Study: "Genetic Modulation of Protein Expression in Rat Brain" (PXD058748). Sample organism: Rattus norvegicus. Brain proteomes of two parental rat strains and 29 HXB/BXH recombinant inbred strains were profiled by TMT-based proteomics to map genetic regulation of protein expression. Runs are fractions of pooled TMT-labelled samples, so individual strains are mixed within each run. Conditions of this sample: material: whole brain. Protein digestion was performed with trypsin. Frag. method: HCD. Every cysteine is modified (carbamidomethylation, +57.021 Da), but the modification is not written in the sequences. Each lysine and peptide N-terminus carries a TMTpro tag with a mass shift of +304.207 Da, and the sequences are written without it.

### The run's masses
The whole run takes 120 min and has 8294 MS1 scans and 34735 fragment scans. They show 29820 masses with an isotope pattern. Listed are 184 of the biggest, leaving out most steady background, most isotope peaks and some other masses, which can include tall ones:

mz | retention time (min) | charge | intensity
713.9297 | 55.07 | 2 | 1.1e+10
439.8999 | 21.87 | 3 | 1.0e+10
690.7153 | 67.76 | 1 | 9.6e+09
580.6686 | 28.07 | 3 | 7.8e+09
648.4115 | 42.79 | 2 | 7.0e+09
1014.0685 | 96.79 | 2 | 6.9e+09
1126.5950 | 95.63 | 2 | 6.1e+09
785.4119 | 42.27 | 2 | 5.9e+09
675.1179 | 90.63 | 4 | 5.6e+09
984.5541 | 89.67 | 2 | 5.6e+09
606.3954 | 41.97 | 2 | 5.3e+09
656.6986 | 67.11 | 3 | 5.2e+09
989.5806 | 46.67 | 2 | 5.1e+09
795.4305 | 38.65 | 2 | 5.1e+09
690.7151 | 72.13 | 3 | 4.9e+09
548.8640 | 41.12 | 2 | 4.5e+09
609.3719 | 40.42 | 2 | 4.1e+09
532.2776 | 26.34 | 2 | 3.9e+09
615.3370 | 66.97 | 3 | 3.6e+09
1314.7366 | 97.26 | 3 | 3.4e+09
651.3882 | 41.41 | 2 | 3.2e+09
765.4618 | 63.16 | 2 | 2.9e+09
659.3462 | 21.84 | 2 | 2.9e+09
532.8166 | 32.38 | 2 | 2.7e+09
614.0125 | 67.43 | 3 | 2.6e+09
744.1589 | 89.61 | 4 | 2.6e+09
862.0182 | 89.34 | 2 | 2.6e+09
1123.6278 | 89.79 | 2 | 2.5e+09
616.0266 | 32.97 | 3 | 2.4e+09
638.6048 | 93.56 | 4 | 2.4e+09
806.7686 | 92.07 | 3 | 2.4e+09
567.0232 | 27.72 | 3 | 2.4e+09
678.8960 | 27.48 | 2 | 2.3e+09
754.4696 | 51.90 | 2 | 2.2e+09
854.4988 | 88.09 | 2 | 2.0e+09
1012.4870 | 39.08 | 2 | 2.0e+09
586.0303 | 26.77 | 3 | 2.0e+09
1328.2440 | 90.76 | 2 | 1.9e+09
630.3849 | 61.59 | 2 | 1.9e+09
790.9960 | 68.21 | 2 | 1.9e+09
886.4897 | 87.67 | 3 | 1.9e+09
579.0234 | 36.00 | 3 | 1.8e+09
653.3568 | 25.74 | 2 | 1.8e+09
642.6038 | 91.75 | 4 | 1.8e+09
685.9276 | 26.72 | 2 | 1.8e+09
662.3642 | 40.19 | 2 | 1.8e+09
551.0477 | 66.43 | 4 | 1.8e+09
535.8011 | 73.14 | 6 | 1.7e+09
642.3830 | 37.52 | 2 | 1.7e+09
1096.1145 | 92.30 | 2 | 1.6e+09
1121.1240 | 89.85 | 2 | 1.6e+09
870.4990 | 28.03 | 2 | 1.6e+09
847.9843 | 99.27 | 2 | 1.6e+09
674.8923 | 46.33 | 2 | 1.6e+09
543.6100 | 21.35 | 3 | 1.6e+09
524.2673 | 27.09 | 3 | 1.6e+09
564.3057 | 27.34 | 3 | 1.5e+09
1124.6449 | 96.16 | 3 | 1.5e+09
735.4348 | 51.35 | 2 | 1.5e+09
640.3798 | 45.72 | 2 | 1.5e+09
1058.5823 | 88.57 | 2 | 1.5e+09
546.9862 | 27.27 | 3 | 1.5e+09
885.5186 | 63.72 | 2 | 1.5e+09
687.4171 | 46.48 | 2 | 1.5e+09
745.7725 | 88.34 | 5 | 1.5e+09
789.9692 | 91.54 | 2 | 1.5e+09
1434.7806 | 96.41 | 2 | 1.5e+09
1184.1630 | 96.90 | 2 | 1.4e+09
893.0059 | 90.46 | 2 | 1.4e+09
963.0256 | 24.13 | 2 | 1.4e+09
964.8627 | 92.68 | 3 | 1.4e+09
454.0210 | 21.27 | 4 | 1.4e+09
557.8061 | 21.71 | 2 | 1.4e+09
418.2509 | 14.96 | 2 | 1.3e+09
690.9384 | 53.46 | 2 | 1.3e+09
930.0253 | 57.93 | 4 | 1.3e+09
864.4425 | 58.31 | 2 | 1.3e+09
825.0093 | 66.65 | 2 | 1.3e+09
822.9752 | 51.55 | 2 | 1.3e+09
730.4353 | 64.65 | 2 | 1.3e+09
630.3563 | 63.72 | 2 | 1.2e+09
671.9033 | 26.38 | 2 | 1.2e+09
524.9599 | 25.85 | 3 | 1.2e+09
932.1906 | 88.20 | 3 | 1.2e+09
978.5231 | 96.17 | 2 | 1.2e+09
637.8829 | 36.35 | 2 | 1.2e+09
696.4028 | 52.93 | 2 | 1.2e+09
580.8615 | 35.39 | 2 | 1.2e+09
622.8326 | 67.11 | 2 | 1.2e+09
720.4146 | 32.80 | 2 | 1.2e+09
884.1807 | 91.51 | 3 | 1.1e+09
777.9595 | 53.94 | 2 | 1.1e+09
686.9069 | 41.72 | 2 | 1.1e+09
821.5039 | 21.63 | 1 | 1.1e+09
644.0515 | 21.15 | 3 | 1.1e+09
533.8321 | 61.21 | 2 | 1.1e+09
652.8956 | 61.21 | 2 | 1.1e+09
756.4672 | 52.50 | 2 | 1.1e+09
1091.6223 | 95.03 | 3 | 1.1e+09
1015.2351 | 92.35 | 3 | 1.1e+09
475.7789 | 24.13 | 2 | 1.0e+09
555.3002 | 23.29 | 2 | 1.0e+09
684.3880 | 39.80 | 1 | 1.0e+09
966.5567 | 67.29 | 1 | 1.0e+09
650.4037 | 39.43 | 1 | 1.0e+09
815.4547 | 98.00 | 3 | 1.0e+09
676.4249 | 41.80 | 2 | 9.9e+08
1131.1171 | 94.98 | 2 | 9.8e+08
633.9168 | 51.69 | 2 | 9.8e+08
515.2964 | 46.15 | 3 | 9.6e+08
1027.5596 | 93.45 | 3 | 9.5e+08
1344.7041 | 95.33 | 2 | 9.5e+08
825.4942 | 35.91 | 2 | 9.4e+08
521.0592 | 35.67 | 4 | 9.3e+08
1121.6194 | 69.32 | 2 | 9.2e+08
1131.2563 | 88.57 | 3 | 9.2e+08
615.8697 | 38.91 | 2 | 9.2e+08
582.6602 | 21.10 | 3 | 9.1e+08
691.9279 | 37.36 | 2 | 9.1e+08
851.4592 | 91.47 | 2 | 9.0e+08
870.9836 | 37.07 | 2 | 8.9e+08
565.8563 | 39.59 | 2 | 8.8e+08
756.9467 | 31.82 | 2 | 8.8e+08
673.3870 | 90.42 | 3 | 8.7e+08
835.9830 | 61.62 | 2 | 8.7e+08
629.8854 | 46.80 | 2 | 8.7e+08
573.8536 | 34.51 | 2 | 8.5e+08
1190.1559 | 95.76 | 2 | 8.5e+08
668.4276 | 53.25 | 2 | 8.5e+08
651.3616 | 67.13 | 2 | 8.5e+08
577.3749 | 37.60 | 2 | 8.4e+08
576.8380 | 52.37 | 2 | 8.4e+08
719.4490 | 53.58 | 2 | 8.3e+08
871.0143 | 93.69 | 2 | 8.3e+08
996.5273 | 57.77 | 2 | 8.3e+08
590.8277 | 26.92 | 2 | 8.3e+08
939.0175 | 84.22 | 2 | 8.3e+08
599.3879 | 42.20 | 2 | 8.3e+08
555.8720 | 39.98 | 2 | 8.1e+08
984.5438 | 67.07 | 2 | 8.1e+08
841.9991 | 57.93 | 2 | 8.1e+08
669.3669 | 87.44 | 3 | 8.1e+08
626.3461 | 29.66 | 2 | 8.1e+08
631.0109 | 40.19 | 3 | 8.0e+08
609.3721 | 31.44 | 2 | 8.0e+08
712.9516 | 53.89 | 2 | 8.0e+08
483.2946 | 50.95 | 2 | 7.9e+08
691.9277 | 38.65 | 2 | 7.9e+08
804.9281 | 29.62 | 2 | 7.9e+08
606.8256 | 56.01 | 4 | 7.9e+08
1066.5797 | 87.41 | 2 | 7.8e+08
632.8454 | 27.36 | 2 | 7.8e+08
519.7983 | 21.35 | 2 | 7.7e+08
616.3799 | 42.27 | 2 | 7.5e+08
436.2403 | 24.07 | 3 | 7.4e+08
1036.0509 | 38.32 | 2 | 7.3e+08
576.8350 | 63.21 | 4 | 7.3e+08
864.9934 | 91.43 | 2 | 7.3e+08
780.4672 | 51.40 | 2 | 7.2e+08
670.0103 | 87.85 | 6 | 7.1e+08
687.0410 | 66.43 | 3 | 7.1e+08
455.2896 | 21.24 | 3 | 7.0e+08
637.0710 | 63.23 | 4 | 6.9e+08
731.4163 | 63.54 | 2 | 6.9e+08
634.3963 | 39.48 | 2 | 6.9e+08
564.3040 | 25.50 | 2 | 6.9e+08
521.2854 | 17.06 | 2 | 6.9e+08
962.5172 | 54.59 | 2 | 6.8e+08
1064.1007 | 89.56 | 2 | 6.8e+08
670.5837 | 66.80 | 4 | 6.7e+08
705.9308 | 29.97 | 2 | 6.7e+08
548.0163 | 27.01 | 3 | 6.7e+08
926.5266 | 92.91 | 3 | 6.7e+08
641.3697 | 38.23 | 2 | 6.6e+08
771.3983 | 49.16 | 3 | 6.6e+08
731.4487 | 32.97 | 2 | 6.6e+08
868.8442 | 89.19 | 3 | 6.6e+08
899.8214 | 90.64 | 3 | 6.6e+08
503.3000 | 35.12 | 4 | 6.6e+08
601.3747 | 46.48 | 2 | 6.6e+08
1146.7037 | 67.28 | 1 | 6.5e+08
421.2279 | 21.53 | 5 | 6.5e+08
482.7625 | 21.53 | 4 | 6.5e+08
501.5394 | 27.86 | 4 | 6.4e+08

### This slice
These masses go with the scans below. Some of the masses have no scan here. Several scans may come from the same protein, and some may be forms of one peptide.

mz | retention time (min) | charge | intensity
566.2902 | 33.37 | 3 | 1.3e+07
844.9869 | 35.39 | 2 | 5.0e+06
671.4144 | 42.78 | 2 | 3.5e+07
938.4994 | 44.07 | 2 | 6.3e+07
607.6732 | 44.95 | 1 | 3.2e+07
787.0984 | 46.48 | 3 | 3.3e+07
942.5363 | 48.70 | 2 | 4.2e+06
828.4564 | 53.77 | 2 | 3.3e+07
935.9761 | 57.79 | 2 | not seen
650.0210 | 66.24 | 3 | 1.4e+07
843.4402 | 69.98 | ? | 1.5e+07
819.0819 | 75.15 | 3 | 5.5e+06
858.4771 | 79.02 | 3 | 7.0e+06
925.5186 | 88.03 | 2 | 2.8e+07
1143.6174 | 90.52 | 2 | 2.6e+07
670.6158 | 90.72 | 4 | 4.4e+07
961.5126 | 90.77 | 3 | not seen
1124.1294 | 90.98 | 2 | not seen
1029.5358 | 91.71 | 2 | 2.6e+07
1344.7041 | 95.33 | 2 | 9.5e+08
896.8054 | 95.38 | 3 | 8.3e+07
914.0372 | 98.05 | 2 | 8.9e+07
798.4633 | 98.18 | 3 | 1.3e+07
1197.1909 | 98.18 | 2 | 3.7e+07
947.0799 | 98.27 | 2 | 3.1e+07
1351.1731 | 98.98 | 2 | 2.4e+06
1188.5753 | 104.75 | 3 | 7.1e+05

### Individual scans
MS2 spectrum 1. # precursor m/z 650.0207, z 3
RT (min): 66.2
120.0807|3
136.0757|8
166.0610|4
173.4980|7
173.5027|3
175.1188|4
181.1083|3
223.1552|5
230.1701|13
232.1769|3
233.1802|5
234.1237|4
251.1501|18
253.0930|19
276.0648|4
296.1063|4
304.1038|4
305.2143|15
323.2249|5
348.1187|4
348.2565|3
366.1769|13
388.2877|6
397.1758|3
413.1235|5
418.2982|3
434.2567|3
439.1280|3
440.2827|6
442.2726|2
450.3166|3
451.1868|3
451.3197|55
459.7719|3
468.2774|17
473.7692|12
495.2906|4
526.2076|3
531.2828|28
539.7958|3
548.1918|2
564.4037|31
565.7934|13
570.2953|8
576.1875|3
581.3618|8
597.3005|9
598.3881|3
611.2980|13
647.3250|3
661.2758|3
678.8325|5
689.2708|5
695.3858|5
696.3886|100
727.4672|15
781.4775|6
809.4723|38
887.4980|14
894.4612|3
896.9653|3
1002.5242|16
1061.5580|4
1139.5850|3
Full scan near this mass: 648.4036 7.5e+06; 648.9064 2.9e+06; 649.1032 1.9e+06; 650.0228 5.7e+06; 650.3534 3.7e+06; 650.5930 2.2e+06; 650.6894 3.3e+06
Match: YLDLHDCYLK [confident]
Source protein: Splicing factor 3a, subunit 3 (Sf3a3, Q4KLI7)
Matched peaks:
mz,ion
136.0757,imm(Y)
223.1552,internal LH-CO
251.1501,internal LH
253.0930,internal HD
276.0648,internal DC
305.2143,intact tag
366.1769,internal DLH
413.1235,internal HDC
439.1280,internal DCY
440.2827,a1
451.3197,y1
468.2774,b1
473.7692,b5²⁺
526.2076,internal LHDC
531.2828,b6²⁺
564.4037,y2
570.2953,y6²⁺
576.1875,internal HDCY
581.3618,b2
611.2980,b7²⁺
696.3886,b3
727.4672,y3
781.4775,a4
809.4723,b4
887.4980,y4
1002.5242,y5
1061.5580,b6
1139.5850,y6

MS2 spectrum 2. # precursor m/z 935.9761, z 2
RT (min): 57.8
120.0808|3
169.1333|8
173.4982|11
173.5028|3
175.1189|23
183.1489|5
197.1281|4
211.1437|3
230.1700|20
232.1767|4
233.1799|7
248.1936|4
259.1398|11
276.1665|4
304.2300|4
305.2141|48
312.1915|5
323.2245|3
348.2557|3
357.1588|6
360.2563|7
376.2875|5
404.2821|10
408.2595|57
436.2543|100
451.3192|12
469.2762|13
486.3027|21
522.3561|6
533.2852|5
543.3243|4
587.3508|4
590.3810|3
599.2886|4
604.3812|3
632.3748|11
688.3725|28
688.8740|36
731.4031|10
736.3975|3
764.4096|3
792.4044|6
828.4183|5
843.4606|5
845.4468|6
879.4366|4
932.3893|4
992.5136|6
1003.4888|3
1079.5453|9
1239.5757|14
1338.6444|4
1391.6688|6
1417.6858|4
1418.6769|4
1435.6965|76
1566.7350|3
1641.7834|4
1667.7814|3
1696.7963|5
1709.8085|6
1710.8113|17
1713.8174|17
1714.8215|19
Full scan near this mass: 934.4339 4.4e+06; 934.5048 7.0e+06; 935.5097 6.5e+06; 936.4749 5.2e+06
Match: MPVCSFNGSTPITR [confident]
Source protein: Reticulon-3 (Rtn3, Q6RJR6)
Matched peaks:
mz,ion
120.0808,imm(F)
169.1333,internal PV-CO
175.1189,y1
183.1489,internal PI-CO
197.1281,internal PV
211.1437,internal PI
259.1398,y2-NH3
276.1665,y2
305.2141,intact tag
312.1915,internal TPI
357.1588,internal PVC
408.2595,a1
436.2543,b1
469.2762,y4-NH3
486.3027,y4
587.3508,y5
604.3812,a3
632.3748,b3
731.4031,y7
764.4096,a4
792.4044,b4
828.4183,y8-NH3
845.4468,y8
879.4366,b5
992.5136,y9
1079.5453,y10
1239.5757,y11
1338.6444,y12
1417.6858,y13-H2O
1418.6769,y13-NH3
1435.6965,y13

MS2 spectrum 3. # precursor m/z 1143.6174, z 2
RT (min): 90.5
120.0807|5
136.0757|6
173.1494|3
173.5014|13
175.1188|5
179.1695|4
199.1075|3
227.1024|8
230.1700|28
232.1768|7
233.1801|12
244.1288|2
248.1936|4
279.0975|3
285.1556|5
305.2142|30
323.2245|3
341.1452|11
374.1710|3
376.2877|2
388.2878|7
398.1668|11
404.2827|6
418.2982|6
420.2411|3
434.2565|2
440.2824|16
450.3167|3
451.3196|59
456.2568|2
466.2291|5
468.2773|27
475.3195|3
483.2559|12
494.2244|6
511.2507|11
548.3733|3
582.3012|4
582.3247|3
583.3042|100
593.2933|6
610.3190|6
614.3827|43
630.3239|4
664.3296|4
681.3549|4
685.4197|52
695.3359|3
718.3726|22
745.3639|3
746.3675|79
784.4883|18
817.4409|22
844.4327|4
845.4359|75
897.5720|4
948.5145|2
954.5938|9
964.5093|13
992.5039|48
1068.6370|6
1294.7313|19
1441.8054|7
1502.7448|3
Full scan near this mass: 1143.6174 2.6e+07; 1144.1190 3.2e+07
Match: YDYVFPENGLVAYK [confident]
Source protein: Phosphomannomutase (Pmm2, B5DF46)
Matched peaks:
mz,ion
120.0807,imm(F)
136.0757,imm(Y)
199.1075,internal PE-CO
227.1024,internal PE
279.0975,internal DY
285.1556,internal NGL
305.2142,intact tag
341.1452,internal PEN
374.1710,internal FPE
398.1668,internal PENG
440.2824,a1
451.3196,y1
468.2773,b1
511.2507,internal PENGL
583.3042,b2
610.3190,internal PENGLV
614.3827,y2
685.4197,y3
718.3726,a3
746.3675,b3
784.4883,y4
817.4409,a4
845.4359,b4
897.5720,y5
954.5938,y6
964.5093,a5
992.5039,b5
1068.6370,y7
1294.7313,y9
1441.8054,y10
1502.7448,b10

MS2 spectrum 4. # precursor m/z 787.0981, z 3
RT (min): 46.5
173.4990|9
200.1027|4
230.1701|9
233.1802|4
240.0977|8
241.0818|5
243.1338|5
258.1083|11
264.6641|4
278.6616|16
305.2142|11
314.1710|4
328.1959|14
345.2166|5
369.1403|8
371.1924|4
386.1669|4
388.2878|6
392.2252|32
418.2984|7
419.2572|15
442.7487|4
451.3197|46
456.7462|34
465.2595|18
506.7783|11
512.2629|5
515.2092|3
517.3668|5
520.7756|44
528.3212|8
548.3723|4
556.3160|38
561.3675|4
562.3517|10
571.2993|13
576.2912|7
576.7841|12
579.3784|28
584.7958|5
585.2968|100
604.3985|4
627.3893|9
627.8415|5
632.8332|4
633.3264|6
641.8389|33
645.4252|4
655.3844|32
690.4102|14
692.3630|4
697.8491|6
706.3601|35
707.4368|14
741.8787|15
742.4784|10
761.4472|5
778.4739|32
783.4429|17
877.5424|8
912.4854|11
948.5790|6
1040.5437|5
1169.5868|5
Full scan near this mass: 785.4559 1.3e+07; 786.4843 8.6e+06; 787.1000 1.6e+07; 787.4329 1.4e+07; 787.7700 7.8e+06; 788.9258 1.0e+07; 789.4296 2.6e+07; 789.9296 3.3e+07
Match: NHVQEQELEAVAQQK [confident]
Source protein: Family with sequence similarity 120 member C (Fam120c, A0A8I6A052)
Matched peaks:
mz,ion
200.1027,internal AQ
240.0977,internal QE-H2O
243.1338,internal EL
258.1083,internal QE
278.6616,b2²⁺
305.2142,intact tag
314.1710,internal LEA
328.1959,b3²⁺
371.1924,internal QEL
386.1669,internal QEQ
392.2252,b4²⁺
419.2572,b1
451.3197,y1
456.7462,b5²⁺
512.2629,b6-NH3²⁺
515.2092,internal QEQE
520.7756,b6²⁺
528.3212,a2
556.3160,b2
561.3675,y2-H2O
562.3517,y2-NH3
576.2912,b7-H2O²⁺
576.7841,b7-NH3²⁺
579.3784,y2
585.2968,b7²⁺
627.3893,a3
632.8332,b8-H2O²⁺
633.3264,b8-NH3²⁺
641.8389,b8²⁺
655.3844,b3
690.4102,y3-NH3
697.8491,b9-NH3²⁺
706.3601,b9²⁺
707.4368,y3
741.8787,b10²⁺
761.4472,y4-NH3
778.4739,y4
783.4429,b4
877.5424,y5
912.4854,b5
948.5790,y6
1040.5437,b6
1169.5868,b7

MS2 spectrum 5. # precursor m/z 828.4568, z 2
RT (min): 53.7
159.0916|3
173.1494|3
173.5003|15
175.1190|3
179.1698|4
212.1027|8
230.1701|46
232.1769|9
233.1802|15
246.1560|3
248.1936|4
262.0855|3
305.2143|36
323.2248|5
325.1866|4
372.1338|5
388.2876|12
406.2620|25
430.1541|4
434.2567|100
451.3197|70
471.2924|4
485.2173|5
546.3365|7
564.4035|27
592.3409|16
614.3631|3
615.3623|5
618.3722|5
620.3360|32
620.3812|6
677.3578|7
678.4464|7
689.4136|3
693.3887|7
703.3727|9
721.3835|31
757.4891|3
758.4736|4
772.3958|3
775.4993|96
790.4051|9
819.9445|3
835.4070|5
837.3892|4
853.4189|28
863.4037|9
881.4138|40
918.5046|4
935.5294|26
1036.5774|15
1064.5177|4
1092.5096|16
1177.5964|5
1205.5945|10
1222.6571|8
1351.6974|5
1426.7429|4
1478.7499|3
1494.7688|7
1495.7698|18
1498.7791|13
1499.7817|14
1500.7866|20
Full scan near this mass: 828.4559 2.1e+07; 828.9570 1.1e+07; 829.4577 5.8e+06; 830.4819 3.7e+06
Match: EWTCPNLK [confident]
Source protein: Family with sequence similarity 120 member C (Fam120c, A0A8I6A052)
Matched peaks:
mz,ion
159.0916,imm(W)
212.1027,internal PN
262.0855,internal TC
305.2143,intact tag
325.1866,internal PNL
372.1338,internal CPN
406.2620,a1
434.2567,b1
451.3197,y1
485.2173,internal CPNL
564.4035,y2
592.3409,a2
620.3360,b2
678.4464,y3
693.3887,a3
703.3727,b3-H2O
721.3835,b3
757.4891,y4-H2O
758.4736,y4-NH3
775.4993,y4
819.9445,precursor-NH3²⁺
853.4189,a4
863.4037,b4-H2O
881.4138,b4
918.5046,y5-NH3
935.5294,y5
1036.5774,y6
1064.5177,a6
1092.5096,b6
1177.5964,a7
1205.5945,b7
1222.6571,y7

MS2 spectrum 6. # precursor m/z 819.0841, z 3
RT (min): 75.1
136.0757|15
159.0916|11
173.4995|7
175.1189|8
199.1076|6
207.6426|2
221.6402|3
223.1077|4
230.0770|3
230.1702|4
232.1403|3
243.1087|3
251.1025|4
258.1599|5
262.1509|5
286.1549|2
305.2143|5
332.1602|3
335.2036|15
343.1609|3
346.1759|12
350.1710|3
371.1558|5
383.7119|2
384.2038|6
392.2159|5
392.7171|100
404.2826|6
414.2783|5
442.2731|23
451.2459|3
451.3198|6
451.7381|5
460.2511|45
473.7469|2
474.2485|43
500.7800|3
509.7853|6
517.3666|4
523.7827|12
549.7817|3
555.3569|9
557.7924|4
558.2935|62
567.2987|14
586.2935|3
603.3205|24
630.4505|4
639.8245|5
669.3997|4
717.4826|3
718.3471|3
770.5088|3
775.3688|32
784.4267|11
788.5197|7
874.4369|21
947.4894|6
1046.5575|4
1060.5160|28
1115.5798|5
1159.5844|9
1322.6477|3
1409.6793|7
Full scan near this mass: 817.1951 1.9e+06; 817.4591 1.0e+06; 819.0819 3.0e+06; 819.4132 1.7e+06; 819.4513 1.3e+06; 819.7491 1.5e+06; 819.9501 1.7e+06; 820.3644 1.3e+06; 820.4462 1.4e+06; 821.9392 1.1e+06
Match: HINDYVSYVWVGDNQVSR [confident]
Source protein: Inositol polyphosphate 5-phosphatase K (Inpp5k, Q5XIU8)
Matched peaks:
mz,ion
136.0757,imm(Y)
159.0916,imm(W)
175.1189,y1
221.6402,b1²⁺
223.1077,internal SY-CO
230.0770,internal ND
243.1087,internal NQ
251.1025,internal SY
258.1599,internal VW-CO
262.1509,y2
286.1549,internal VW
305.2143,intact tag
332.1602,internal YVS-H2O
335.2036,b3²⁺
343.1609,internal IND
350.1710,internal YVS
383.7119,b4-H2O²⁺
384.2038,b4-NH3²⁺
392.7171,b4²⁺
414.2783,a1
442.2731,b1
474.2485,b5²⁺
523.7827,b6²⁺
555.3569,b2
558.2935,b7-H2O²⁺
567.2987,b7²⁺
586.2935,y5-NH3
603.3205,y5
639.8245,b8-H2O²⁺
669.3997,b3
718.3471,y6
775.3688,y7
784.4267,b4
874.4369,y8
947.4894,b5
1046.5575,b6
1060.5160,y9
1115.5798,b7-H2O
1159.5844,y10
1322.6477,y11
1409.6793,y12

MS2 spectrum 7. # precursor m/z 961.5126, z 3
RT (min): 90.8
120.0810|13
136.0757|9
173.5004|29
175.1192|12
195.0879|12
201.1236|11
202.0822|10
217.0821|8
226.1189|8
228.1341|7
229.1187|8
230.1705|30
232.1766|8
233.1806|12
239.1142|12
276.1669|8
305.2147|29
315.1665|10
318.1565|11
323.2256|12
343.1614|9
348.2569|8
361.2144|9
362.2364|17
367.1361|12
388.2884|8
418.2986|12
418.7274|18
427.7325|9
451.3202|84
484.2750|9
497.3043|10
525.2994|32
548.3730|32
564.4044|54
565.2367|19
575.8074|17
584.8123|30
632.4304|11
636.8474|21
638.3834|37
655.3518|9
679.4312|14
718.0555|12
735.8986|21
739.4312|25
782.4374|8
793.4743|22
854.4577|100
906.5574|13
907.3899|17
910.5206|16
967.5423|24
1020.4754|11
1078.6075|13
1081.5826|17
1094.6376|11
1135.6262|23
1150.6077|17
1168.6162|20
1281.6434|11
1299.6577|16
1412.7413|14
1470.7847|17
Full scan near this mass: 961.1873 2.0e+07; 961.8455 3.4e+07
Match: GYLTDLNSMIPTHGGDINDIK [confident]
Source protein: Pre-mRNA-processing factor 6 (Prpf6, A1A5S1)
Matched peaks:
mz,ion
136.0757,imm(Y)
195.0879,internal HG
201.1236,internal DL-CO
202.0822,internal NS
217.0821,internal TD
228.1341,internal LN
229.1187,internal DL
239.1142,internal TH
305.2147,intact tag
315.1665,internal LNS
343.1614,internal DLN
362.2364,b1
367.1361,internal HGGD
451.3202,y1
497.3043,a2
525.2994,b2
564.4044,y2
565.2367,internal PTHGGD
636.8474,y9²⁺
638.3834,b3
679.4312,y3
735.8986,y11²⁺
739.4312,b4
793.4743,y4
854.4577,b5
906.5574,y5
967.5423,b6
1078.6075,y7
1081.5826,b7
1135.6262,y8
1150.6077,b8-H2O
1168.6162,b8
1281.6434,b9-H2O
1299.6577,b9
1412.7413,b10
1470.7847,y11

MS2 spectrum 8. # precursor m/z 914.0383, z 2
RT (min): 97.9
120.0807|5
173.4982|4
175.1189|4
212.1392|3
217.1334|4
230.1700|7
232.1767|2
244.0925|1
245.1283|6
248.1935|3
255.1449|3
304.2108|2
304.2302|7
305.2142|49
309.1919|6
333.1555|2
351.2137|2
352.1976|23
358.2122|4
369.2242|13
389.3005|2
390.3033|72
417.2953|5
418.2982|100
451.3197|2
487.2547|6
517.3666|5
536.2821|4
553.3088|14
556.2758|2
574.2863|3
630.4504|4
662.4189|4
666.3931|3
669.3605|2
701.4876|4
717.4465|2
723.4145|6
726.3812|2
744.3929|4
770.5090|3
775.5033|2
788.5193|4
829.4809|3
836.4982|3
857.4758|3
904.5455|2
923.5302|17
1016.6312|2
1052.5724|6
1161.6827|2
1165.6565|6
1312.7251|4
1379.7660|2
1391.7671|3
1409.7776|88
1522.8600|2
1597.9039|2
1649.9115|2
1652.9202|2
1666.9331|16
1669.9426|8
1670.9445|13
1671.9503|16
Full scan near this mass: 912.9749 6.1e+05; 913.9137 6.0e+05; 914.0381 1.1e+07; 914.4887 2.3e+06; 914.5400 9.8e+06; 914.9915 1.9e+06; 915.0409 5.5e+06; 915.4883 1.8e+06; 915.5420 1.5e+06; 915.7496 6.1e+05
Match: IPFLESLGLPSPPR [confident]
Source protein: Isoform 3 of Electrogenic sodium bicarbonate cotransporter 1 (Slc4a4, Q9JI66-3) (or a close relative)
Matched peaks:
mz,ion
120.0807,imm(F)
175.1189,y1
217.1334,internal PF-CO
245.1283,internal PF
255.1449,y2-NH3
305.2142,intact tag
351.2137,y3-H2O
352.1976,y3-NH3
358.2122,internal PFL
369.2242,y3
390.3033,a1
418.2982,b1
487.2547,internal PFLE
536.2821,y5-NH3
553.3088,y5
574.2863,internal PFLES
662.4189,b3
666.3931,y6
723.4145,y7
775.5033,b4
836.4982,y8
904.5455,b5
923.5302,y9
1052.5724,y10
1161.6827,b8
1165.6565,y11
1312.7251,y12
1391.7671,y13-H2O
1409.7776,y13

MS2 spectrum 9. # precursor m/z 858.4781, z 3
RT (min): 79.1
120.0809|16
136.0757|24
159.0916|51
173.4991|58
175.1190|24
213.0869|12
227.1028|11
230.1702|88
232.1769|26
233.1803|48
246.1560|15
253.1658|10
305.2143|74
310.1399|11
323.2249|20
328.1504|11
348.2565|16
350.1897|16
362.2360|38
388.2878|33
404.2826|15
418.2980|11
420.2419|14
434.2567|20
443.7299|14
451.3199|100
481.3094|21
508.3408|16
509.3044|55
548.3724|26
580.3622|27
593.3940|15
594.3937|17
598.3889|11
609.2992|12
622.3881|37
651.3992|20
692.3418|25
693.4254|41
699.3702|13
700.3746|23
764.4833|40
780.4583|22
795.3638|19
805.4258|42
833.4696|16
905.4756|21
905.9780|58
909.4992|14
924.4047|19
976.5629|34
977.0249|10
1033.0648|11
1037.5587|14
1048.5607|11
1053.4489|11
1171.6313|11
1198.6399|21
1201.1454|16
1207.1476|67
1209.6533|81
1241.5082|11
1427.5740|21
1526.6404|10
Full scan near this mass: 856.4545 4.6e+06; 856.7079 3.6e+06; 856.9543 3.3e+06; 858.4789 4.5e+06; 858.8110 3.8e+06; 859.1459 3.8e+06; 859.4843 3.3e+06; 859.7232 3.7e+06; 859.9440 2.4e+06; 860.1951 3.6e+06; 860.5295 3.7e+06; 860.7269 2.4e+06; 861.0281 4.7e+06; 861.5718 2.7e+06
Match: GFLASEQYGALRPDLAEK [confident]
Source protein: 5', 3'-nucleotidase, cytosolic (Nt5c, D3ZWR1)
Matched peaks:
mz,ion
120.0809,imm(F)
136.0757,imm(Y)
305.2143,intact tag
362.2360,b1
451.3199,y1
481.3094,a2
509.3044,b2
580.3622,y2
594.3937,a3
622.3881,b3
651.3992,y3
693.4254,b4
764.4833,y4
780.4583,b5
905.4756,b14²⁺
909.4992,b6
976.5629,y6
1033.0648,y16²⁺
1037.5587,b7

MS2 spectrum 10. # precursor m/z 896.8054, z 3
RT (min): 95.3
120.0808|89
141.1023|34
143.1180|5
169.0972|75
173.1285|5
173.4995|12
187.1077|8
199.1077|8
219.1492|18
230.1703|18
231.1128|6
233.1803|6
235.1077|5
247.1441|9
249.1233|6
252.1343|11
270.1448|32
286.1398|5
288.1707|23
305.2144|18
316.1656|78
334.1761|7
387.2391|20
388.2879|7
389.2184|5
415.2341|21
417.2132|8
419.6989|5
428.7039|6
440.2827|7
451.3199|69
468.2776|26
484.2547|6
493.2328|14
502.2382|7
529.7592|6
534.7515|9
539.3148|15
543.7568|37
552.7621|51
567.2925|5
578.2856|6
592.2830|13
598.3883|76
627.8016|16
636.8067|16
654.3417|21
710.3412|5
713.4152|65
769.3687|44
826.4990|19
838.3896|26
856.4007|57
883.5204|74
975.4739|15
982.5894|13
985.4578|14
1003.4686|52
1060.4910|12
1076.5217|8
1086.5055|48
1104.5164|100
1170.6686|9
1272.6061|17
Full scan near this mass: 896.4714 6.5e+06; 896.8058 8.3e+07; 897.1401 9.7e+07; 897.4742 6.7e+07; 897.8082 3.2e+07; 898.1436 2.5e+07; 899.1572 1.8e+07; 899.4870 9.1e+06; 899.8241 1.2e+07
Match: YADDSFTPAFVSTVGIDFK [confident]
Source protein: Ras-related protein Rab-3A (Rab3a, P63012) (or a close relative)
Matched peaks:
mz,ion
120.0808,imm(F)
141.1023,internal PA-CO
169.0972,internal PA
187.1077,internal VS
199.1077,internal TP
219.1492,internal FV-CO
231.1128,internal FT-H2O
235.1077,internal SF
247.1441,internal FV
249.1233,internal FT
252.1343,internal TPA-H2O
270.1448,internal TPA
286.1398,internal GID
305.2144,intact tag
316.1656,internal PAF
334.1761,internal FVS
415.2341,internal PAFV
417.2132,internal FTPA
440.2827,a1
451.3199,y1
468.2776,b1
539.3148,b2
598.3883,y2
654.3417,b3
713.4152,y3
769.3687,b4
826.4990,y4
838.3896,b5-H2O
856.4007,b5
883.5204,y5
975.4739,a6
982.5894,y6
985.4578,b6-H2O
1003.4686,b6
1076.5217,a7
1086.5055,b7-H2O
1104.5164,b7
1170.6686,y8
1272.6061,b9

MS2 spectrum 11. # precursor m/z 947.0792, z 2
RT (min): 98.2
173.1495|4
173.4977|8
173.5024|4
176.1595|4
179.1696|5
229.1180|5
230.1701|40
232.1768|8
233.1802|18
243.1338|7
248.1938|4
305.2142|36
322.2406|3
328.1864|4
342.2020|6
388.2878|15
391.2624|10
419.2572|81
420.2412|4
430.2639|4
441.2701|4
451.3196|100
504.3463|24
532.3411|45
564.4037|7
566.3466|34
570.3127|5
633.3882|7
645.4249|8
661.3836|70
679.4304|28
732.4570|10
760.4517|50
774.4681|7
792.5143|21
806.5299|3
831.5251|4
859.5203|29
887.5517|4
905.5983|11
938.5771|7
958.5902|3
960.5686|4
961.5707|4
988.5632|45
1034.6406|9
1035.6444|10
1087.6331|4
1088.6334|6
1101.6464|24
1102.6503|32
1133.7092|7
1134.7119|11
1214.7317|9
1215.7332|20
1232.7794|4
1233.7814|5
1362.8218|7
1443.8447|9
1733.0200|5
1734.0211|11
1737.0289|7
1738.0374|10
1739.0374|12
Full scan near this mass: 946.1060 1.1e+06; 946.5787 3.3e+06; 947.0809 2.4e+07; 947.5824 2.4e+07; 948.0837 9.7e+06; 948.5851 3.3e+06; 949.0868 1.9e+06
Match: NIEVVELLLDK [confident]
Source protein: Kinase D-interacting substrate of 220 kDa (Kidins220, Q9EQG6)
Matched peaks:
mz,ion
229.1180,internal EV
243.1338,internal IE
305.2142,intact tag
328.1864,internal EVV
342.2020,internal IEV
391.2624,a1
419.2572,b1
441.2701,internal IEVV
451.3196,y1
504.3463,a2
532.3411,b2
566.3466,y2
633.3882,a3
661.3836,b3
679.4304,y3
732.4570,a4
760.4517,b4
792.5143,y4
831.5251,a5
859.5203,b5
905.5983,y5
960.5686,a6
961.5707,a6 13C
988.5632,b6
1034.6406,y6
1035.6444,y6 13C
1101.6464,b7
1102.6503,b7 13C
1133.7092,y7
1214.7317,b8
1232.7794,y8
1233.7814,y8 13C

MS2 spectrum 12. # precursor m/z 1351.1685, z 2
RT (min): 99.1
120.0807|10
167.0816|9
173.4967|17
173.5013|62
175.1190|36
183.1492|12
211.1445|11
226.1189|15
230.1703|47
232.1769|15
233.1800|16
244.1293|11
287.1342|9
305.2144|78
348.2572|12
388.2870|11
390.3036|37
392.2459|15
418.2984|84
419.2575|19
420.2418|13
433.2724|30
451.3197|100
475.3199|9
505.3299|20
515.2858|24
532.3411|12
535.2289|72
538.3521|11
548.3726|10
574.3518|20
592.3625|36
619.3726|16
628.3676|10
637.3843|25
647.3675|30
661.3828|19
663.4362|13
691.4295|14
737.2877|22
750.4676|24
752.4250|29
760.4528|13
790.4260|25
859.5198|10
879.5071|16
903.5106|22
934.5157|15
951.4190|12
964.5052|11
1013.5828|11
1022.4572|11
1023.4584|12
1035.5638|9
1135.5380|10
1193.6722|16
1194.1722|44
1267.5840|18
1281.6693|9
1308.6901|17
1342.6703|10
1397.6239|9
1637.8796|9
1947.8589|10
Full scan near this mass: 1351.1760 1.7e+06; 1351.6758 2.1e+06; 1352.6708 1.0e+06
Match: LSSVGGETSLAEMIATLSDACER [confident]
Source protein: Kinase D-interacting substrate of 220 kDa (Kidins220, Q9EQG6)
Matched peaks:
mz,ion
175.1190,y1
226.1189,internal SVG-H2O
244.1293,internal SVG
287.1342,y2-NH3
305.2144,intact tag
390.3036,a1
418.2984,b1
505.3299,b2
535.2289,y4
574.3518,b3-H2O
592.3625,b3
663.4362,a4
691.4295,b4
737.2877,y6
934.5157,b7
951.4190,y8
1022.4572,y9
1023.4584,y9 13C
1035.5638,b8
1135.5380,y10

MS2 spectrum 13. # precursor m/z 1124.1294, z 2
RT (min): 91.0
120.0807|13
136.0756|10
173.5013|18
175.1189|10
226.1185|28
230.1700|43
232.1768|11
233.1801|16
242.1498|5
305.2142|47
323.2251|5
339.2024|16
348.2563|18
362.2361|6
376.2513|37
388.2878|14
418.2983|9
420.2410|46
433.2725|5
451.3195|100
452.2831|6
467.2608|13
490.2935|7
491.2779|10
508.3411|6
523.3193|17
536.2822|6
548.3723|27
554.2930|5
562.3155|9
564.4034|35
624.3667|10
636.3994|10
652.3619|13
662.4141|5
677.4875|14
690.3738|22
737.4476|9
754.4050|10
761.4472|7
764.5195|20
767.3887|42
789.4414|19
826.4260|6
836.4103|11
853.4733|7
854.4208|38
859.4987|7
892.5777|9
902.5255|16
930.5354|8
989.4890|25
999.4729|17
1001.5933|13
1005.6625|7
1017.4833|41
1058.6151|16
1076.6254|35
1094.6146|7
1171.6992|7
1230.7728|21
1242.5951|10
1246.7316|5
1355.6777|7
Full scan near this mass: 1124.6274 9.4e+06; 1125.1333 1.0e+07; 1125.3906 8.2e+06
Match: AFEDSYPQLQSIIK [confident]
Source protein: VPS35 endosomal protein-sorting factor-like (Vps35l, Q5XI83)
Matched peaks:
mz,ion
120.0807,imm(F)
136.0756,imm(Y)
226.1185,internal PQ
242.1498,internal QL
305.2142,intact tag
339.2024,internal PQL
348.2563,a1
376.2513,b1
451.3195,y1
467.2608,internal PQLQ
523.3193,b2
554.2930,internal PQLQS
564.4034,y2
624.3667,a3
652.3619,b3
677.4875,y3
764.5195,y4
767.3887,b4
789.4414,y11-H2O²⁺
826.4260,a5
836.4103,b5-H2O
854.4208,b5
892.5777,y5
989.4890,a6
999.4729,b6-H2O
1005.6625,y6
1017.4833,b6
1230.7728,y8
1242.5951,b8
1355.6777,b9

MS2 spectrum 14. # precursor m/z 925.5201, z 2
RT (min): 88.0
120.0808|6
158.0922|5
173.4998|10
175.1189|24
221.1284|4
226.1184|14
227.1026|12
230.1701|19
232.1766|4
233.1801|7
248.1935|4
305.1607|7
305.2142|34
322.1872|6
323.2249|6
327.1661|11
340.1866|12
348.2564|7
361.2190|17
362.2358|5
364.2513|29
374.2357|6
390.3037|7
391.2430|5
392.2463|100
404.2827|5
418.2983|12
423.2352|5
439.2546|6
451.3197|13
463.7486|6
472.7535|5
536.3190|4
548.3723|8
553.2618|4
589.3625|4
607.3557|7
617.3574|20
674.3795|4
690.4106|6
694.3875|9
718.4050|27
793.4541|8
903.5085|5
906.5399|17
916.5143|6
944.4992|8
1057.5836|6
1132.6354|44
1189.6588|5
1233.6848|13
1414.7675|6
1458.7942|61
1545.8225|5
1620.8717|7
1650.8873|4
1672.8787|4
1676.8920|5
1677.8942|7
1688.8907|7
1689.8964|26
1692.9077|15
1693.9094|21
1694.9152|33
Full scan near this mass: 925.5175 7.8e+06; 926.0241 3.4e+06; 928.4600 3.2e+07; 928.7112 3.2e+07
Match: SPQTPELVSALTFR [confident]
Source protein: Family with sequence similarity 120 member C (Fam120c, A0A8I6A052)
Matched peaks:
mz,ion
120.0808,imm(F)
158.0922,y1-NH3
175.1189,y1
226.1184,internal PQ
227.1026,internal PE
305.1607,y2-NH3
305.2142,intact tag
322.1872,y2
327.1661,internal PQT
340.1866,internal PEL
364.2513,a1
392.2463,b1
423.2352,y3
439.2546,internal PELV
536.3190,y4
553.2618,internal PQTPE
589.3625,a3
607.3557,y5
617.3574,b3
690.4106,a4
694.3875,y6
718.4050,b4
793.4541,y7
906.5399,y8
916.5143,precursor-H2O²⁺
944.4992,b6
1057.5836,b7
1132.6354,y10
1233.6848,y11
1458.7942,y13

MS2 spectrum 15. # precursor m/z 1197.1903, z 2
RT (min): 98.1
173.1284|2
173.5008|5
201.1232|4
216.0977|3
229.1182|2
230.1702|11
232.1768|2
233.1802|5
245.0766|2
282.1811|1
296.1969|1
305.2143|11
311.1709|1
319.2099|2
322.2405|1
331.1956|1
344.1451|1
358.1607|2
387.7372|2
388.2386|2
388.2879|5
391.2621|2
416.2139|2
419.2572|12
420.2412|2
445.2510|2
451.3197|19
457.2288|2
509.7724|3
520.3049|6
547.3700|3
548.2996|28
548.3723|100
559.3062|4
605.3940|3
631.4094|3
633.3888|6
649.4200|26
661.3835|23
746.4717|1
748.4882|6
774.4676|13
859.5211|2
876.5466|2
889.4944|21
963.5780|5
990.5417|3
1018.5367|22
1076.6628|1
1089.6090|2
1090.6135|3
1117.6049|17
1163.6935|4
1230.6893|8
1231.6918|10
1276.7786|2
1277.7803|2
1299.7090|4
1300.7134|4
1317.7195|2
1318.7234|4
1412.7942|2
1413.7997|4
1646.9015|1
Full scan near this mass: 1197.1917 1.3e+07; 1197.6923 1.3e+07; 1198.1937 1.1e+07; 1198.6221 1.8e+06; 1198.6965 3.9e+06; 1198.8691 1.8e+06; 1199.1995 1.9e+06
Match: NEILDEVISLSQVTPK [confident]
Source protein: Dynamin-like GTPase OPA1, mitochondrial (Opa1, Q2TA68)
Matched peaks:
mz,ion
173.1284,internal IS-CO
201.1232,internal IS
216.0977,internal SQ
229.1182,internal LD
245.0766,internal DE
305.2143,intact tag
344.1451,internal DEV
358.1607,internal LDE
391.2621,a1
416.2139,internal SLSQ
419.2572,b1
451.3197,y1
457.2288,internal LDEV
520.3049,a2
548.2996,b2
548.3723,y2
631.4094,y3-H2O
633.3888,a3
649.4200,y3
661.3835,b3
746.4717,a4
748.4882,y4
774.4676,b4
859.5211,y5-NH3
876.5466,y5
889.4944,b5
963.5780,y6
990.5417,a6
1018.5367,b6
1076.6628,y7
1089.6090,a7
1090.6135,a7 13C
1117.6049,b7
1163.6935,y8
1230.6893,b8
1231.6918,b8 13C
1276.7786,y9
1277.7803,y9 13C
1299.7090,b9-H2O
1300.7134,b9-H2O 13C
1317.7195,b9
1412.7942,b10-H2O

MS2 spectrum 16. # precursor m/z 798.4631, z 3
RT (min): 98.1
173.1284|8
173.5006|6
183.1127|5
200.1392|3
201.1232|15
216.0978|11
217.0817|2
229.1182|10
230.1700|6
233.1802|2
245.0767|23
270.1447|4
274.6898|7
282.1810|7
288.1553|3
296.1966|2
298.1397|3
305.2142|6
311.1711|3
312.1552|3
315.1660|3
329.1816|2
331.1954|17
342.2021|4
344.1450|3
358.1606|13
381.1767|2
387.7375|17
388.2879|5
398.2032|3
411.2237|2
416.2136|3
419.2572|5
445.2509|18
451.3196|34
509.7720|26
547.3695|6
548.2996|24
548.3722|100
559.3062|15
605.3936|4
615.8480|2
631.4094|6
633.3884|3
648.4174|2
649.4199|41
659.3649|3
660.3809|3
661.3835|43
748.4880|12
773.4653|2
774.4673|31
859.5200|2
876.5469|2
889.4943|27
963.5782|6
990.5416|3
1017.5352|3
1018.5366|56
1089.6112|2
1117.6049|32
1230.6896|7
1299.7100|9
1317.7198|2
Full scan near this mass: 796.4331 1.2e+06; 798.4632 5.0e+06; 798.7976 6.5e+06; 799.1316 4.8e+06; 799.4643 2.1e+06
Same neutral mass as scan 15, at another charge and at about the same time. Recurring here: scan 15's b8, b9, y1, y2, y3, y4, y5 and y6.
Match: NEILDEVISLSQVTPK [confident]
Source protein: Dynamin-like GTPase OPA1, mitochondrial (Opa1, Q2TA68)
Matched peaks:
mz,ion
173.1284,internal IS-CO
183.1127,internal IS-H2O
201.1232,internal IS
216.0978,internal SQ
217.0817,internal DE-CO
229.1182,internal LD
245.0767,internal DE
270.1447,internal SLS-H2O
274.6898,y2²⁺
288.1553,internal SLS
305.2142,intact tag
311.1711,internal LSQ-H2O
315.1660,internal SQV
329.1816,internal LSQ
342.2021,internal ILD
344.1450,internal DEV
358.1606,internal LDE
416.2136,internal SLSQ
419.2572,b1
451.3196,y1
548.2996,b2
548.3722,y2
631.4094,y3-H2O
633.3884,a3
649.4199,y3
661.3835,b3
748.4880,y4
774.4673,b4
859.5200,y5-NH3
876.5469,y5
889.4943,b5
963.5782,y6
990.5416,a6
1018.5366,b6
1089.6112,a7
1117.6049,b7
1230.6896,b8
1299.7100,b9-H2O
1317.7198,b9

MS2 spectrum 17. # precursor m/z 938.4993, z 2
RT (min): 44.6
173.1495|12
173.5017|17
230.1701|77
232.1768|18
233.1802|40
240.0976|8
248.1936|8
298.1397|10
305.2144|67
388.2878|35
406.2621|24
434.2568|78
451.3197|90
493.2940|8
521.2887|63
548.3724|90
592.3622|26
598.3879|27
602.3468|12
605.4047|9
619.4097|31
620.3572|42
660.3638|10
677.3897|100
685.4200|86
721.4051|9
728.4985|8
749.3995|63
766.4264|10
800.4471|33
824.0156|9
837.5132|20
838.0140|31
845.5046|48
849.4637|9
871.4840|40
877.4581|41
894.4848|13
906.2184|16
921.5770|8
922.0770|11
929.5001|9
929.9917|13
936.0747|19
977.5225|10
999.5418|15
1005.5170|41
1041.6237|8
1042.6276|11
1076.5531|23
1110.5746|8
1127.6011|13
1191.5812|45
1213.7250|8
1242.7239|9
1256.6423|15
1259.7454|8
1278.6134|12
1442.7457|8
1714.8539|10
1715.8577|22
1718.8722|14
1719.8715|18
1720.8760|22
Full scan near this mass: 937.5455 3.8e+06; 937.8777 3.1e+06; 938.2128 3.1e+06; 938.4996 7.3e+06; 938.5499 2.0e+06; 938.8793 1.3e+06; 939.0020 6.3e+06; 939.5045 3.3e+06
Match: ESVEQQADSFK [confident]
Source protein: Dynamin-like GTPase OPA1, mitochondrial (Opa1, Q2TA68)
Matched peaks:
mz,ion
305.2144,intact tag
406.2621,a1
434.2568,b1
451.3197,y1
493.2940,a2
521.2887,b2
592.3622,a3
598.3879,y2
602.3468,b3-H2O
620.3572,b3
685.4200,y3
721.4051,a4
749.3995,b4
800.4471,y4
849.4637,a5
871.4840,y5
877.4581,b5
929.5001,precursor-H2O²⁺
929.9917,precursor-NH3²⁺
977.5225,a6
999.5418,y6
1005.5170,b6
1076.5531,b7
1110.5746,y7-NH3
1127.6011,y7
1191.5812,b8
1256.6423,y8
1278.6134,b9
1442.7457,y10

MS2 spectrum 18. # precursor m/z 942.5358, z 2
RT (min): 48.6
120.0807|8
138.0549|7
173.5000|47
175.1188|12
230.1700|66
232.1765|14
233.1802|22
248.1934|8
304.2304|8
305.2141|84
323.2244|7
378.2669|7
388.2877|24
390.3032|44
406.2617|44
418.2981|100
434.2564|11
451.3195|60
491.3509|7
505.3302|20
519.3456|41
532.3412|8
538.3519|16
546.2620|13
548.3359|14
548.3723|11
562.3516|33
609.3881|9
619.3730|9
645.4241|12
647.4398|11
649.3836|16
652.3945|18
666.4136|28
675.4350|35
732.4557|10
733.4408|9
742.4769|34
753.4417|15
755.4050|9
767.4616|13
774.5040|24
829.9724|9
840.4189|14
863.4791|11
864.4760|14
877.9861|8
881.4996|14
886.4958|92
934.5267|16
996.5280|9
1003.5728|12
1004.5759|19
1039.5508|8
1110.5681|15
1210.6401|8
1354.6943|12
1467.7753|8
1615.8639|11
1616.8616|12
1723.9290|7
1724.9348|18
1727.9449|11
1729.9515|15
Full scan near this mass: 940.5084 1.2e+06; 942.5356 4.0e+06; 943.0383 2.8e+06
Match: LSGIVNDQTNSK [confident]
Source protein: Dmx-like 2 (Dmxl2, F1M3W5)
Matched peaks:
mz,ion
305.2141,intact tag
390.3032,a1
418.2981,b1
451.3195,y1
505.3302,b2
538.3519,y2
562.3516,b3
647.4398,a4
652.3945,y3
675.4350,b4
753.4417,y4
774.5040,b5
864.4760,y5-NH3
881.4996,y5
996.5280,y6
1003.5728,b7
1110.5681,y7

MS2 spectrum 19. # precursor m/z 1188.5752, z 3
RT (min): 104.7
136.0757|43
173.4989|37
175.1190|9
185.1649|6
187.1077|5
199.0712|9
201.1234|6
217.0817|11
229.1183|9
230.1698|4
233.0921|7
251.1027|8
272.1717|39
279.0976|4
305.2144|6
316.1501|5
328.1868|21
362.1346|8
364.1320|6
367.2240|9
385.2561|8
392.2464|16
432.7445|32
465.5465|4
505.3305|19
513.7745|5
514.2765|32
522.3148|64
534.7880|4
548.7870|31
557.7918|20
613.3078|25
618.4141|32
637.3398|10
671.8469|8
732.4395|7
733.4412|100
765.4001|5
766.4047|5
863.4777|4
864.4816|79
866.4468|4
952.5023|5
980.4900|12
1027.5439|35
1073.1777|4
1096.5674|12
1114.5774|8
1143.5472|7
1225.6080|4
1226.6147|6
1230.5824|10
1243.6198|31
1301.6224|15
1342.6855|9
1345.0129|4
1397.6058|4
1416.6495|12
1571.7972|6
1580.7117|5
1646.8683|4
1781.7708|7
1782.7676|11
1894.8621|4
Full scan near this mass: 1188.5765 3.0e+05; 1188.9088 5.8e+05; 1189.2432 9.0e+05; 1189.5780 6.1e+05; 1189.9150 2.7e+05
Match: SLIDMYSEVLDVLSDYDASYNTQDHLPR [confident]
Source protein: Dynamin-like GTPase OPA1, mitochondrial (Opa1, Q2TA68)
Matched peaks:
mz,ion
136.0757,imm(Y)
175.1190,y1
199.0712,internal SE-H2O
201.1234,internal LS
217.0817,internal SE
229.1183,internal ID
233.0921,internal YS-H2O
251.1027,internal YS
272.1717,y2
279.0976,internal DY
305.2144,intact tag
316.1501,internal SEV
328.1868,internal VLD
385.2561,y3
392.2464,b1
505.3305,b2
522.3148,y4
618.4141,b3
637.3398,y5
733.4412,b4
765.4001,y6
864.4816,b5
866.4468,y7
980.4900,y8
1027.5439,b6
1096.5674,b7-H2O
1114.5774,b7
1143.5472,y9
1225.6080,b8-H2O
1226.6147,b8-H2O 13C
1230.5824,y10
1243.6198,b8
1301.6224,y11
1342.6855,b9
1416.6495,y12
1781.7708,y15
1782.7676,y15 13C
1894.8621,y16

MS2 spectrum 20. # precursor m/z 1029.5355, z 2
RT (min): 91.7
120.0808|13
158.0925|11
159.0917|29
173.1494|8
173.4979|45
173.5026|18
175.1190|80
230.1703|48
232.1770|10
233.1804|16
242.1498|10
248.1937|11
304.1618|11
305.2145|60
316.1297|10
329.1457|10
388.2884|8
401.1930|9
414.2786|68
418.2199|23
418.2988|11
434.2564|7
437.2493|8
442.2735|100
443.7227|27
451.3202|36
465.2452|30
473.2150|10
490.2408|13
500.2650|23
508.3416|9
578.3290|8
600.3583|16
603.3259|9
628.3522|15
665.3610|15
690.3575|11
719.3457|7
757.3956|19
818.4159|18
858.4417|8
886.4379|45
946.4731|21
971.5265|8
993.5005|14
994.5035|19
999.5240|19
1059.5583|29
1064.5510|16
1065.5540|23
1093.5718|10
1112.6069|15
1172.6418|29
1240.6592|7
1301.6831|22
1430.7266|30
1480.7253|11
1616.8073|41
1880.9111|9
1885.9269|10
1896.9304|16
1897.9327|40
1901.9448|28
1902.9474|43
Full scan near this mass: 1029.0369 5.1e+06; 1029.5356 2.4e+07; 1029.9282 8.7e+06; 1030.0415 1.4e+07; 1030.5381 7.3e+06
Match: HWEEILQQSLWER [confident]
Source protein: Dynamin-like GTPase OPA1, mitochondrial (Opa1, Q2TA68)
Matched peaks:
mz,ion
158.0925,y1-NH3
159.0917,imm(W)
175.1190,y1
242.1498,internal LQ
304.1618,y2
305.2145,intact tag
316.1297,internal WE
414.2786,a1
442.2735,b1
473.2150,y3-NH3
490.2408,y3
600.3583,a2
603.3259,y4
628.3522,b2
690.3575,y5
757.3956,b3
818.4159,y6
858.4417,a4
886.4379,b4
946.4731,y7
971.5265,a5
999.5240,b5
1059.5583,y8
1112.6069,b6
1172.6418,y9
1240.6592,b7
1301.6831,y10
1430.7266,y11
1616.8073,y12

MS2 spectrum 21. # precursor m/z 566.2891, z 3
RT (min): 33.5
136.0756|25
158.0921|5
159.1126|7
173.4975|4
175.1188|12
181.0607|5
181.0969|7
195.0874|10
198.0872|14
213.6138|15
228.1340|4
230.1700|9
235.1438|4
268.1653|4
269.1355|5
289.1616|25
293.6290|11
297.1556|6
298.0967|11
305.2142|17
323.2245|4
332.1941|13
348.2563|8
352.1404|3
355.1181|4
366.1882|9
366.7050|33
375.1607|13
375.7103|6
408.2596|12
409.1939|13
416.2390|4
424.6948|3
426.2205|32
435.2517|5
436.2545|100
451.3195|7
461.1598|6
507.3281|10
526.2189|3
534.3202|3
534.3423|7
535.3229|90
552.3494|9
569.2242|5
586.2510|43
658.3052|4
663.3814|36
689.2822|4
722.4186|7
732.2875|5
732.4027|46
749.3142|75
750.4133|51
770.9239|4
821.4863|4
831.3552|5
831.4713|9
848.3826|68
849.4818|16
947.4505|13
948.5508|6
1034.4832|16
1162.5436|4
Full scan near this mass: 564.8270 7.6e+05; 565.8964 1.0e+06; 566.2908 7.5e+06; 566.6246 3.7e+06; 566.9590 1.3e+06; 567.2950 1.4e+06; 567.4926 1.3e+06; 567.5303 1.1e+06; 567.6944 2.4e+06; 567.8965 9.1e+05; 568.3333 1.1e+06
Match: MVQSVVYCHGGR [confident]
Source protein: Long-chain-fatty-acid--CoA ligase 6 (Acsl6, P33124)
Matched peaks:
mz,ion
136.0756,imm(Y)
158.0921,y1-NH3
175.1188,y1
195.0874,internal HG
213.6138,y4²⁺
228.1340,internal VQ
289.1616,y3
293.6290,y5²⁺
298.0967,internal CH
305.2142,intact tag
355.1181,internal CHG
375.1607,y6²⁺
408.2596,a1
409.1939,y4-NH3
424.6948,y7²⁺
426.2205,y4
436.2545,b1
461.1598,internal YCH
507.3281,a2
535.3229,b2
569.2242,y5-NH3
586.2510,y5
663.3814,b3
722.4186,a4
732.2875,y6-NH3
732.4027,b4-H2O
749.3142,y6
750.4133,b4
821.4863,a5
831.3552,y7-NH3
831.4713,b5-H2O
848.3826,y7
849.4818,b5
947.4505,y8
948.5508,b6
1034.4832,y9
1162.5436,y10

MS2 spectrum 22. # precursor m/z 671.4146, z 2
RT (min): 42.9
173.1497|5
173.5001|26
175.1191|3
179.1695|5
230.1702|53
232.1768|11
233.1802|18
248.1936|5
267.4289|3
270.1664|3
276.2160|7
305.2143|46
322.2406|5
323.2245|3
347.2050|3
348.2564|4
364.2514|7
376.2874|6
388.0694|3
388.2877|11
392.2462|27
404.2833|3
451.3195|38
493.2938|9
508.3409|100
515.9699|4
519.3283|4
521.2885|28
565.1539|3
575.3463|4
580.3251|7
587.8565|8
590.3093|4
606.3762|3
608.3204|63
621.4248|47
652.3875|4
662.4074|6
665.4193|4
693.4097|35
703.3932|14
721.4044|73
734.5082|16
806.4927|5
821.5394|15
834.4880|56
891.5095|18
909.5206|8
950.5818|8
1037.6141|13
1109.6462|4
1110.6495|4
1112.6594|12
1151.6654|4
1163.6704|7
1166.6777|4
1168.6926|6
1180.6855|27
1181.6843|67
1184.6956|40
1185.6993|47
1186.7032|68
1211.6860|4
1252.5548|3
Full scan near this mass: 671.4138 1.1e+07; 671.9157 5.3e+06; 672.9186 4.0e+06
Match: SESLLGK [confident]
Source protein: Reticulon-3 (Rtn3, Q6RJR6)
Matched peaks:
mz,ion
305.2143,intact tag
364.2514,a1
392.2462,b1
451.3195,y1
493.2938,a2
508.3409,y2
521.2885,b2
580.3251,a3
590.3093,b3-H2O
608.3204,b3
621.4248,y3
662.4074,precursor-H2O²⁺
693.4097,a4
703.3932,b4-H2O
721.4044,b4
734.5082,y4
806.4927,a5
821.5394,y5
834.4880,b5
891.5095,b6
950.5818,y6

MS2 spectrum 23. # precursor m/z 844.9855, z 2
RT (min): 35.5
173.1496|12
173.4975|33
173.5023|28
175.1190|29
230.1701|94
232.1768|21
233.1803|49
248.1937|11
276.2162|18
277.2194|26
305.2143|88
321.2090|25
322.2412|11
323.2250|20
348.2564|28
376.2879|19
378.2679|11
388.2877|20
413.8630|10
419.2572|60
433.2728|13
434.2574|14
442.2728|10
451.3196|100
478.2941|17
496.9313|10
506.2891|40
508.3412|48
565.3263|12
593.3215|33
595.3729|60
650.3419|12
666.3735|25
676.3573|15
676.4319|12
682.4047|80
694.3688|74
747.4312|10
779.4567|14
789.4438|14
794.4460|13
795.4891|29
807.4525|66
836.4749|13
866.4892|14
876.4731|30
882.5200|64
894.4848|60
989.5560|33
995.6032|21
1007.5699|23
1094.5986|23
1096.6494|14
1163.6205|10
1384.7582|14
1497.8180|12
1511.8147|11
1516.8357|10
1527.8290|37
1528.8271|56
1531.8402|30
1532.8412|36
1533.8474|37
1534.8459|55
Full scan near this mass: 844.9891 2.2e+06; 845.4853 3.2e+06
Match: NSSTISLSSGK [confident]
Source protein: SLAIN motif family, member 1 (Slain1, A0A8I5ZRS3)
Matched peaks:
mz,ion
305.2143,intact tag
419.2572,b1
451.3196,y1
478.2941,a2
506.2891,b2
508.3412,y2
565.3263,a3
593.3215,b3
595.3729,y3
666.3735,a4
676.3573,b4-H2O
682.4047,y4
694.3688,b4
779.4567,a5
789.4438,b5-H2O
795.4891,y5
807.4525,b5
836.4749,precursor-NH3²⁺
866.4892,a6
876.4731,b6-H2O
882.5200,y6
894.4848,b6
989.5560,b7-H2O
995.6032,y7
1007.5699,b7
1094.5986,b8
1096.6494,y8
1163.6205,b9-H2O

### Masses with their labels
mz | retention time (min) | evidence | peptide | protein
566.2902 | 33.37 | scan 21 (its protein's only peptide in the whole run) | MVQSVVYCHGGR | Acsl6 (rests on one peptide)
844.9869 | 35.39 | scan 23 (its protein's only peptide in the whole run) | NSSTISLSSGK | Slain1 (rests on one peptide)
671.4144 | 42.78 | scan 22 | SESLLGK | Rtn3
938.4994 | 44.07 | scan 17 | ESVEQQADSFK | Opa1
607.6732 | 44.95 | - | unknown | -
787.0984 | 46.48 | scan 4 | NHVQEQELEAVAQQK | Fam120c
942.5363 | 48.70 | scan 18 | LSGIVNDQTNSK | Dmxl2
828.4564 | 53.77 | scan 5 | EWTCPNLK | Fam120c
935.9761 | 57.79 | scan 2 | MPVCSFNGSTPITR | Rtn3
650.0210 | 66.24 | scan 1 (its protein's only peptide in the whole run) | YLDLHDCYLK | Sf3a3 (rests on one peptide)
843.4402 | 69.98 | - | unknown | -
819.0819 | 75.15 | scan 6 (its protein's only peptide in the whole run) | HINDYVSYVWVGDNQVSR | Inpp5k (rests on one peptide)
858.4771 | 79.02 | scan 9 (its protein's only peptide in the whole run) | GFLASEQYGALRPDLAEK | Nt5c (rests on one peptide)
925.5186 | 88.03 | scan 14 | SPQTPELVSALTFR | Fam120c
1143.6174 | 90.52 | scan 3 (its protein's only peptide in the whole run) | YDYVFPENGLVAYK | Pmm2 (rests on one peptide)
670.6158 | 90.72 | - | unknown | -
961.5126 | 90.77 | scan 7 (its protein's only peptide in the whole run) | GYLTDLNSMIPTHGGDINDIK | Prpf6 (rests on one peptide)
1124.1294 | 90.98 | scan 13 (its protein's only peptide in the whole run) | AFEDSYPQLQSIIK | Vps35l (rests on one peptide)
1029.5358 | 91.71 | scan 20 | HWEEILQQSLWER | Opa1
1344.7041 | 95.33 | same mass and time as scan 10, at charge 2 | YADDSFTPAFVSTVGIDFK | Rab3a (or a close relative)
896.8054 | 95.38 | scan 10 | YADDSFTPAFVSTVGIDFK | Rab3a (or a close relative)
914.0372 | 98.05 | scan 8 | IPFLESLGLPSPPR | Slc4a4 (or a close relative)
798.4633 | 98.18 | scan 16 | NEILDEVISLSQVTPK | Opa1
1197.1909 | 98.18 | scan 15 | NEILDEVISLSQVTPK | Opa1
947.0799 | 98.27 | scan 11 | NIEVVELLLDK | Kidins220
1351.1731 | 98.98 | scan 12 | LSSVGGETSLAEMIATLSDACER | Kidins220
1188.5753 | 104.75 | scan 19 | SLIDMYSEVLDVLSDYDASYNTQDHLPR | Opa1

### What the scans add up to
- Scans 2 and 22: 2 peptides of Reticulon-3 (Rtn3, Q6RJR6). These scans cover residues 352-365 and 561-567 of its 940 residues.
- Scans 4, 5 and 14: 3 peptides of Family with sequence similarity 120 member C (Fam120c, A0A8I6A052). These scans cover residues 836-857 and 1213-1227 of its 1229 residues.
- Scans 11 and 12: 2 peptides of Kinase D-interacting substrate of 220 kDa (Kidins220, Q9EQG6). These scans cover residues 347-357 and 605-627 of its 1762 residues.
- Scans 15, 16, 17, 19 and 20: 4 peptides of Dynamin-like GTPase OPA1, mitochondrial (Opa1, Q2TA68). These scans cover residues 263-290, 558-568 and 599-627 of its 960 residues.